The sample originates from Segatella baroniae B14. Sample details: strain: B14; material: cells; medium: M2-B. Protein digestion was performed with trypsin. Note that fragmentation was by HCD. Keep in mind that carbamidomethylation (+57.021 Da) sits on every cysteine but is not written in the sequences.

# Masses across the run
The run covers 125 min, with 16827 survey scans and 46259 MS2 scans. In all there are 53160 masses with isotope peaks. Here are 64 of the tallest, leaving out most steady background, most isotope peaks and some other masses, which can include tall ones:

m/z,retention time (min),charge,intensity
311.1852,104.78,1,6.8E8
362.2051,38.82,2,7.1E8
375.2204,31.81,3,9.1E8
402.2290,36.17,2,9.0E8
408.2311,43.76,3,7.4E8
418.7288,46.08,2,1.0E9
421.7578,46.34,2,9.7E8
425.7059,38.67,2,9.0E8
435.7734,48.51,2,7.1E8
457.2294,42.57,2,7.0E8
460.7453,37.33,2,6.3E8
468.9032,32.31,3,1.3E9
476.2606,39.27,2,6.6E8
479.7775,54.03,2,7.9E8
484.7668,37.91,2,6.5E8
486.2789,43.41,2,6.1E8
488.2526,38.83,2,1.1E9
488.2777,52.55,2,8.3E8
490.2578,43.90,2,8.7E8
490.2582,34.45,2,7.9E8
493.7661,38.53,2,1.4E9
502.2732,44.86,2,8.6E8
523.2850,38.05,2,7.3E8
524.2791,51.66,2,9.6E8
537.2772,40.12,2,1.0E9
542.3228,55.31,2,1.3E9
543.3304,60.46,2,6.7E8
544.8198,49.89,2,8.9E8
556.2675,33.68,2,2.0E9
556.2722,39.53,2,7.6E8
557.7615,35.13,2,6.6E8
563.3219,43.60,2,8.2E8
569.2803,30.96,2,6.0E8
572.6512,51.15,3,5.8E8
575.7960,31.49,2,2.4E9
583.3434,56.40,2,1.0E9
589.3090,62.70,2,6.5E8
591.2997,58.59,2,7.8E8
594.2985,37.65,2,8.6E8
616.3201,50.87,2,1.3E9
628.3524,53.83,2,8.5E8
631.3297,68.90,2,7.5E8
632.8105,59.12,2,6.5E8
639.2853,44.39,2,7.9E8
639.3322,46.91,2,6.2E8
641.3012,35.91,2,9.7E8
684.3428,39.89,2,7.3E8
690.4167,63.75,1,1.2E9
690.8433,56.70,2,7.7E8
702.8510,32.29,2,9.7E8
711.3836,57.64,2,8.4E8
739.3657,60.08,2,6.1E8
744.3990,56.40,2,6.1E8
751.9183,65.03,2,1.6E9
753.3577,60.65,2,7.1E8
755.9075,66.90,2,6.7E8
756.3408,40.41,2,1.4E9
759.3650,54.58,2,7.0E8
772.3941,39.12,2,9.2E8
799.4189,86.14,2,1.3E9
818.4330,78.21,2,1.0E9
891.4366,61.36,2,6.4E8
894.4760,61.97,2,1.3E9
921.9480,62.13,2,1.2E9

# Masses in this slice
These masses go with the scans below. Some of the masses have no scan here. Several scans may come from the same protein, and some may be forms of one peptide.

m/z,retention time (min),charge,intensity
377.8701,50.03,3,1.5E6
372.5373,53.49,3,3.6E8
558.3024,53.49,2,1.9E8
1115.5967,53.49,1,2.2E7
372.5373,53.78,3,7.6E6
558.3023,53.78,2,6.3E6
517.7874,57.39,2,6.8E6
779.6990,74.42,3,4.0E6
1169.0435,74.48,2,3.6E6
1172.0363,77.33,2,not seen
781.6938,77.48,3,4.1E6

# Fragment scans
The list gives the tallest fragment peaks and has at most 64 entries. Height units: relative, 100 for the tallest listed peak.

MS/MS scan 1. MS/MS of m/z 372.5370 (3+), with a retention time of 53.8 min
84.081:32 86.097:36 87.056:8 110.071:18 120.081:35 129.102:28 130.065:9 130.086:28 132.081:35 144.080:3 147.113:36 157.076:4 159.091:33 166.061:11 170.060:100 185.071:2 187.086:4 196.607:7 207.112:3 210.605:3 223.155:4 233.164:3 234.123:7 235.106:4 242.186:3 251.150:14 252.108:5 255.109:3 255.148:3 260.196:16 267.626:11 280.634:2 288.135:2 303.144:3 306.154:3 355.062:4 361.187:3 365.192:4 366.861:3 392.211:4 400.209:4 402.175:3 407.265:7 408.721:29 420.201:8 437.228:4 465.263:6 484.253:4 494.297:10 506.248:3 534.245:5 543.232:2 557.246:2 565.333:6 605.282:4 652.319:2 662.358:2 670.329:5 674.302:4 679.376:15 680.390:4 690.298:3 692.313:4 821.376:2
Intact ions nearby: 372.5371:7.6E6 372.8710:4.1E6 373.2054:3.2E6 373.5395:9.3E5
Sequences that fit:
1. WIHNASFLK (0.99)
Protein: Outer membrane protein (PBR_0332, D8DXY3, Segatella baroniae)
Peak labels: immonium K-NH3 at 84.081; immonium L/I at 86.097; immonium N at 87.056; immonium H at 110.071; immonium F at 120.081; y1-H2O at 129.102; y1-NH3 at 130.086; y1 at 147.113; immonium W at 159.091; int. SF-CO at 207.112; int. IH-CO at 223.155; int. SF at 235.106; y2-H2O at 242.186; int. IH at 251.150; int. HN at 252.108; y2 at 260.196; b4-NH3²⁺ at 267.626; b5-NH3²⁺ at 303.144; int. IHN at 365.192; parent-NH3³⁺ at 366.861; y7-NH3²⁺ at 400.209; y3 at 407.265; y7²⁺ at 408.721; b3 at 437.228; y8²⁺ at 465.263; y4 at 494.297; b4-NH3 at 534.245; y5 at 565.333; b5-NH3 at 605.282; y6 at 679.376; b6-NH3 at 692.313

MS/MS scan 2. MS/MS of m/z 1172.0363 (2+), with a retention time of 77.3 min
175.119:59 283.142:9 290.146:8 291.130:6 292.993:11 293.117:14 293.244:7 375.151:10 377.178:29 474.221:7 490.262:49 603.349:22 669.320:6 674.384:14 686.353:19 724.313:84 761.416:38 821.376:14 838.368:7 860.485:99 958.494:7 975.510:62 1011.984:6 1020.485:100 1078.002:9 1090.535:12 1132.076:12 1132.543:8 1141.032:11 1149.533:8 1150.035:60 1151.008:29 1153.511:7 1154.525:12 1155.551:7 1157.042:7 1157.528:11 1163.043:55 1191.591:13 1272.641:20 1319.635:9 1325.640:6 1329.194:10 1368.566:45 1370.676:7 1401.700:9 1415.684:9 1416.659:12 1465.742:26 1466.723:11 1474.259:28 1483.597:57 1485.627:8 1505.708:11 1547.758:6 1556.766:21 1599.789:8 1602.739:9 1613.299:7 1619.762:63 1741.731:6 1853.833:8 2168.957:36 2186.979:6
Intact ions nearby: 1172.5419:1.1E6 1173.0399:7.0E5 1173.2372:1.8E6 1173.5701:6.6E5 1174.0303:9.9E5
Sequences that fit:
1. TSDAVLDNWQTDDVSAILSDR with a sodium ion in place of a proton (+21.982 Da) (unlocalised) (0.90)
Protein: Outer membrane protein (PBR_0332, D8DXY3, Segatella baroniae)
Peak labels: y1 at 175.119; y2 at 290.146; b4 at 375.151; y3 at 377.178; b5 at 474.221; y4 at 490.262; y5 at 603.349; y6 at 674.384; b7 at 724.313; y7 at 761.416; y8 at 860.485; y9-NH3 at 958.494; y9 at 975.510; y18-NH3²⁺ at 1011.984; y18²⁺ at 1020.485; y19²⁺ at 1078.002; y10 at 1090.535; parent-H2O²⁺ at 1163.043; y11 at 1191.591; y12 at 1319.635; b12 at 1368.566; b13 at 1483.597; y13 at 1505.708; y14-NH3 at 1602.739; y14 at 1619.762; b17 at 1853.833; b20 at 2168.957

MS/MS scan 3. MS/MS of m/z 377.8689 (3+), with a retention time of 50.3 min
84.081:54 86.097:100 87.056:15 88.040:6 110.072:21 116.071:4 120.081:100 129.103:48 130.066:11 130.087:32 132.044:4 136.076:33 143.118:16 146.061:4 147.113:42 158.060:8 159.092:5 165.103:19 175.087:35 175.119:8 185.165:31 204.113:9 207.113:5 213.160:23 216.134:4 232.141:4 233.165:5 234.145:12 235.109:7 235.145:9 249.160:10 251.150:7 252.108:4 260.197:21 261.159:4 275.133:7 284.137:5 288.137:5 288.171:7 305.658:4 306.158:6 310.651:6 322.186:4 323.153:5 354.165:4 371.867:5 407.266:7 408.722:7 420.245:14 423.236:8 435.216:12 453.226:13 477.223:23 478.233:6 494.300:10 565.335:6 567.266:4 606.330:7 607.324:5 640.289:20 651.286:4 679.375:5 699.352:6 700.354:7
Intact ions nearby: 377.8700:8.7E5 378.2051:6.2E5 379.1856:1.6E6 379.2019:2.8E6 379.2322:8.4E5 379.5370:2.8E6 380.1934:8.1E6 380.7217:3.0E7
Relative to scan 1, the neutral mass is about 16.00 Da heavier. Recurring here: that scan's y1, y2, y3, y4, y5, y6 and y7²⁺. Moved by the same mass: scan 1's b3 to 453.226.
Sequences that fit:
1. W(ox)IHNASFLK (0.70)
Protein: Outer membrane protein (PBR_0332, D8DXY3, Segatella baroniae), if the peptide is right
Peak labels: immonium K-NH3 at 84.081; immonium L/I at 86.097; immonium N at 87.056; immonium H at 110.072; immonium F at 120.081; y1-H2O at 129.103; y1-NH3 at 130.087; y1 at 147.113; immonium W at 159.092; a1 at 175.087; int. SF-CO at 207.113; int. FL-CO at 233.165; int. SF at 235.109; int. IH at 251.150; int. HN at 252.108; y2 at 260.197; int. FL at 261.159; b4-H2O²⁺ at 275.133; b4²⁺ at 284.137; a2 at 288.171; b5-H2O²⁺ at 310.651; b6-H2O²⁺ at 354.165; parent-H2O³⁺ at 371.867; y3 at 407.266; y7²⁺ at 408.722; b3-H2O at 435.216; b3 at 453.226; y4 at 494.300; y5 at 565.335; b4 at 567.266; y6 at 679.375

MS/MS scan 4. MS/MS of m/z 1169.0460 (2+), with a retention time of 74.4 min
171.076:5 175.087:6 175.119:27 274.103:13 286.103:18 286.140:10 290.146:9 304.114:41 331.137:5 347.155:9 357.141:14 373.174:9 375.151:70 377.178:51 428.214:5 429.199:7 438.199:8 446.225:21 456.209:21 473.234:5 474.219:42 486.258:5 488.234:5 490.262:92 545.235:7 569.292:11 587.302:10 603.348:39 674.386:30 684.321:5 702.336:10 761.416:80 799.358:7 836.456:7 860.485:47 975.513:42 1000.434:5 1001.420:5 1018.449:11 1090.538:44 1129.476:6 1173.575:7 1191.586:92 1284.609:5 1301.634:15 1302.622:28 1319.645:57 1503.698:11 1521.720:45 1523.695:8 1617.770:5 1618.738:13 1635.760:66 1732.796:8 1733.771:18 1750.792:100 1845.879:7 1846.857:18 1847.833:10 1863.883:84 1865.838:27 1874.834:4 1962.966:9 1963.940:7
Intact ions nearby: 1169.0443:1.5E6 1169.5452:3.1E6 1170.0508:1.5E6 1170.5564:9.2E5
Compared with scan 2, this peptide measures about 5.98 Da lighter. The peaks in common include scan 2's y5, y6, y7, y8, y9, y10, y11 and y12. Moved by the same mass: that scan's b17 to 1847.833.
Sequences that fit:
1. TSDAVLDNW(ox)QTDDVSAILSDR (0.90)
Protein: Outer membrane protein (PBR_0332, D8DXY3, Segatella baroniae)
Peak labels: b2-H2O at 171.076; y1 at 175.119; int. SDA at 274.103; b3-H2O at 286.103; int. DAV at 286.140; y2 at 290.146; b3 at 304.114; a4 at 347.155; b4-H2O at 357.141; int. SDAV at 373.174; b4 at 375.151; y3 at 377.178; a5 at 446.225; b5-H2O at 456.209; y4-NH3 at 473.234; b5 at 474.219; y4 at 490.262; int. LDNW(ox) at 545.235; b6-H2O at 569.292; b6 at 587.302; y5 at 603.348; y6 at 674.386; b7-H2O at 684.321; b7 at 702.336; y7 at 761.416; y8 at 860.485; y9 at 975.513; b9-H2O at 1000.434; b9-NH3 at 1001.420; b9 at 1018.449; y10 at 1090.538; b10-NH3 at 1129.476; y11-H2O at 1173.575; y11 at 1191.586; y12-H2O at 1301.634; y12-NH3 at 1302.622; y12 at 1319.645; y13-H2O at 1503.698; y13 at 1521.720; y14-NH3 at 1618.738; y14 at 1635.760; y15-NH3 at 1733.771; y15 at 1750.792; y16-H2O at 1845.879; y16-NH3 at 1846.857; b17 at 1847.833; y16 at 1863.883

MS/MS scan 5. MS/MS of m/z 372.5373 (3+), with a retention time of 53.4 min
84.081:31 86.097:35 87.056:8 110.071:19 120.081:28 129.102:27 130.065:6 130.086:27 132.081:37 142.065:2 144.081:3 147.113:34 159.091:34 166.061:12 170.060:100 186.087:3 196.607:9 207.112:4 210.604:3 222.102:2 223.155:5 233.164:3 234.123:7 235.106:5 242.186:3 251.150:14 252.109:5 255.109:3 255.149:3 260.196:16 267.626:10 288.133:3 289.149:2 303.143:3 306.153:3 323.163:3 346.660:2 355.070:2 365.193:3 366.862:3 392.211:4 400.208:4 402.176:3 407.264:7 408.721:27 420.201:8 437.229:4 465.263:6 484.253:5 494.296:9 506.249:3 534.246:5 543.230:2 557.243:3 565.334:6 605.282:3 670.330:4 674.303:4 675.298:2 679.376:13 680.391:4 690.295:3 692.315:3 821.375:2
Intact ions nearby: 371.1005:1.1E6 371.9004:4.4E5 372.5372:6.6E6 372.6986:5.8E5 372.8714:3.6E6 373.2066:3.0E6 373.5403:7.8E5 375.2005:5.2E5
Same precursor as scan 1 and at about the same time. Recurring here: that scan's y1, y2, y3, y4, y5, y6, y7²⁺ and y8²⁺.
Sequences that fit:
1. WIHNASFLK (0.99)
Protein: Outer membrane protein (PBR_0332, D8DXY3, Segatella baroniae)
Peak labels: immonium K-NH3 at 84.081; immonium L/I at 86.097; immonium N at 87.056; immonium H at 110.071; immonium F at 120.081; y1-H2O at 129.102; y1-NH3 at 130.086; y1 at 147.113; immonium W at 159.091; int. NA at 186.087; int. SF-CO at 207.112; int. IH-CO at 223.155; int. SF at 235.106; y2-H2O at 242.186; int. IH at 251.150; int. HN at 252.109; y2 at 260.196; b4-NH3²⁺ at 267.626; b5-NH3²⁺ at 303.143; b6-NH3²⁺ at 346.660; int. IHN at 365.193; parent-NH3³⁺ at 366.862; y7-NH3²⁺ at 400.208; y3 at 407.264; y7²⁺ at 408.721; b3 at 437.229; y8²⁺ at 465.263; y4 at 494.296; b4-NH3 at 534.246; y5 at 565.334; b5-NH3 at 605.282; y6 at 679.376; b6-NH3 at 692.315

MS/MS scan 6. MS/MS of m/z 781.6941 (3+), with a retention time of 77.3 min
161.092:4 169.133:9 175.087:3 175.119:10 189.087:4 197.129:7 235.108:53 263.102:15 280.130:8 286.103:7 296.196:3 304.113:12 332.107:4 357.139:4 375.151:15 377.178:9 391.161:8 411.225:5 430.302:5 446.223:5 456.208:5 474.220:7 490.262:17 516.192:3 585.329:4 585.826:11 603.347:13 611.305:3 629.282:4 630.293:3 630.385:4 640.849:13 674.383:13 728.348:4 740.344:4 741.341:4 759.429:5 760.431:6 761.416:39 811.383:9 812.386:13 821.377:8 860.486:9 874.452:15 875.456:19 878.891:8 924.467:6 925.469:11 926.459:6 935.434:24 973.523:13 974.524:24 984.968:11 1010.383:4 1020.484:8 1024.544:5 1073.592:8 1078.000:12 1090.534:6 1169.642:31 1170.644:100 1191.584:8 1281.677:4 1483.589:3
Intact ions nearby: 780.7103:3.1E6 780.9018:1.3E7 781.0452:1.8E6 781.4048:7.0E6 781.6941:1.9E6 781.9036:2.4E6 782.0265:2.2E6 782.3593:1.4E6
The same neutral mass as scan 2, at another charge and at about the same time. Recurring here: scan 2's y5, y6, y7, y8, y10, y11, y18²⁺ and y19²⁺.
Sequences that fit:
1. TSDAVLDNWQTDDVSAILSDR + a sodium ion in place of a proton (+21.982 Da) (site open) (0.90)
Protein: Outer membrane protein (PBR_0332, D8DXY3, Segatella baroniae)
Peak labels: a2 at 161.092; y1 at 175.119; b2 at 189.087; b3-H2O at 286.103; b3 at 304.113; int. TDD at 332.107; b4-H2O at 357.139; b4 at 375.151; y3 at 377.178; a5 at 446.223; b5-H2O at 456.208; b5 at 474.220; y4 at 490.262; y5 at 603.347; y6 at 674.383; y7 at 761.416; y8 at 860.486; y15²⁺ at 878.891; y16²⁺ at 935.434; y17²⁺ at 984.968; y18²⁺ at 1020.484; y19²⁺ at 1078.000; y10 at 1090.534; y11 at 1191.584; b13 at 1483.589

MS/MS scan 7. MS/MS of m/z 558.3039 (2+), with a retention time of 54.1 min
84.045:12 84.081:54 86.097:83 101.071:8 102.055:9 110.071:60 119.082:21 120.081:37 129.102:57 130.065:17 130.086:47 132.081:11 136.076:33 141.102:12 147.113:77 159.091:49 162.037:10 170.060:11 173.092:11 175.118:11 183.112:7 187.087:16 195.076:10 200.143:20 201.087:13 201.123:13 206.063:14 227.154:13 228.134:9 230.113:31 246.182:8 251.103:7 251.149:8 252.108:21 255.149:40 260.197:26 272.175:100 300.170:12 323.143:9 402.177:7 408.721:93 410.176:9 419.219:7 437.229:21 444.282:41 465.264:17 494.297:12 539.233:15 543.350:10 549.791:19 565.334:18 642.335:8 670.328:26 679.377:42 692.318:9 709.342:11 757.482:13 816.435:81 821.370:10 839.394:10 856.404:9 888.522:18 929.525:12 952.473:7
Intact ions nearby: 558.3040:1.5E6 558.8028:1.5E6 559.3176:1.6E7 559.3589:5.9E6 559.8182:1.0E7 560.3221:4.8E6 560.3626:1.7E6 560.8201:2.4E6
The same neutral mass as scan 5, in a different charge state. Recurring here: that scan's b3, y1, y2, y4, y5, y6, y7²⁺ and y8²⁺.
Sequences that fit:
1. WIHNASFLK (0.99)
Protein: Outer membrane protein (PBR_0332, D8DXY3, Segatella baroniae)
Peak labels: immonium K-NH3 at 84.081; immonium L/I at 86.097; immonium H at 110.071; immonium F at 120.081; y1-H2O at 129.102; y1-NH3 at 130.086; y1 at 147.113; immonium W at 159.091; int. IH at 251.149; int. HN at 252.108; y2 at 260.197; a2 at 272.175; b2 at 300.170; int. HNA at 323.143; y7²⁺ at 408.721; int. HNAS at 410.176; b3-H2O at 419.219; b3 at 437.229; y8²⁺ at 465.264; y4 at 494.297; parent-NH3²⁺ at 549.791; y5 at 565.334; y6 at 679.377; b6-NH3 at 692.318; b6 at 709.342; y7 at 816.435; b7 at 856.404; y8 at 929.525; b8-NH3 at 952.473

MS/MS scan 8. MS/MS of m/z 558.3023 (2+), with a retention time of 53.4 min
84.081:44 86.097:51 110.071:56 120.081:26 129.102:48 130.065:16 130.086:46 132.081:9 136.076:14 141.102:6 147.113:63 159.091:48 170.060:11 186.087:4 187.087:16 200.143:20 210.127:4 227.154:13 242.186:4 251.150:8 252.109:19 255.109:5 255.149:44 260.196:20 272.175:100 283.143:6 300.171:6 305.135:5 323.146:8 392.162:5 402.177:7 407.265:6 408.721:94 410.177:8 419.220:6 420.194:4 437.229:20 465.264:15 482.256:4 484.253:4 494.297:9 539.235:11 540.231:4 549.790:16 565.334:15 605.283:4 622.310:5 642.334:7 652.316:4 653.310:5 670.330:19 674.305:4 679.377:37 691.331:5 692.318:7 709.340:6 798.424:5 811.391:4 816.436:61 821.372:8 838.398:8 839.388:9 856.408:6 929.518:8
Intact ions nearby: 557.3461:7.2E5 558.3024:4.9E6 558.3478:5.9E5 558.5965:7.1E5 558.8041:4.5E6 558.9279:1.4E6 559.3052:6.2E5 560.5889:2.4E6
Same neutral mass as scan 5, in a different charge state and at about the same time. Shared peaks include that scan's y1, y2, y3, y4, y5, y6, y7²⁺ and y8²⁺.
Sequences that fit:
1. WIHNASFLK (0.99)
Protein: Outer membrane protein (PBR_0332, D8DXY3, Segatella baroniae)
Peak labels: immonium K-NH3 at 84.081; immonium L/I at 86.097; immonium H at 110.071; immonium F at 120.081; y1-H2O at 129.102; y1-NH3 at 130.086; y1 at 147.113; immonium W at 159.091; int. NA at 186.087; y2-H2O at 242.186; int. IH at 251.150; int. HN at 252.109; y2 at 260.196; a2 at 272.175; b2 at 300.171; int. HNA at 323.146; y3 at 407.265; y7²⁺ at 408.721; int. HNAS at 410.177; b3-H2O at 419.220; b7-NH3²⁺ at 420.194; b3 at 437.229; y8²⁺ at 465.264; y4 at 494.297; parent-NH3²⁺ at 549.790; y5 at 565.334; b5-NH3 at 605.283; b5 at 622.310; y6 at 679.377; b6-H2O at 691.331; b6-NH3 at 692.318; b6 at 709.340; y7-H2O at 798.424; y7 at 816.436; b7-H2O at 838.398; b7-NH3 at 839.388; b7 at 856.408; y8 at 929.518

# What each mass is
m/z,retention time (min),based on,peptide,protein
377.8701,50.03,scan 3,W(ox)IHNASFLK (uncertain),"Outer membrane protein (D8DXY3), if the peptide is right"
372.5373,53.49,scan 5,WIHNASFLK,Outer membrane protein (D8DXY3)
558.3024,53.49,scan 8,WIHNASFLK,Outer membrane protein (D8DXY3)
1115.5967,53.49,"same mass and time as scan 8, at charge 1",WIHNASFLK,Outer membrane protein (D8DXY3)
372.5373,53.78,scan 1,WIHNASFLK,Outer membrane protein (D8DXY3)
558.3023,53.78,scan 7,WIHNASFLK,Outer membrane protein (D8DXY3)
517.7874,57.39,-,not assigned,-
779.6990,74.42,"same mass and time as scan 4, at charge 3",TSDAVLDNW(ox)QTDDVSAILSDR,Outer membrane protein (D8DXY3)
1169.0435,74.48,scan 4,TSDAVLDNW(ox)QTDDVSAILSDR,Outer membrane protein (D8DXY3)
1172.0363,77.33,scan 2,TSDAVLDNWQTDDVSAILSDR with a sodium ion in place of a proton (+21.982 Da) (unlocalised),Outer membrane protein (D8DXY3)
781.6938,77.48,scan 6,"TSDAVLDNWQTDDVSAILSDR plus a sodium ion in place of a proton (+21.982 Da), site not determined",Outer membrane protein (D8DXY3)

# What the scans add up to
- Scans 1, 2, 4, 5, 6, 7 and 8: 2 peptides of Outer membrane protein (PBR_0332, D8DXY3, Segatella baroniae). These scans cover residues 932-961 of its 1030 residues. Scan 3 may belong here too.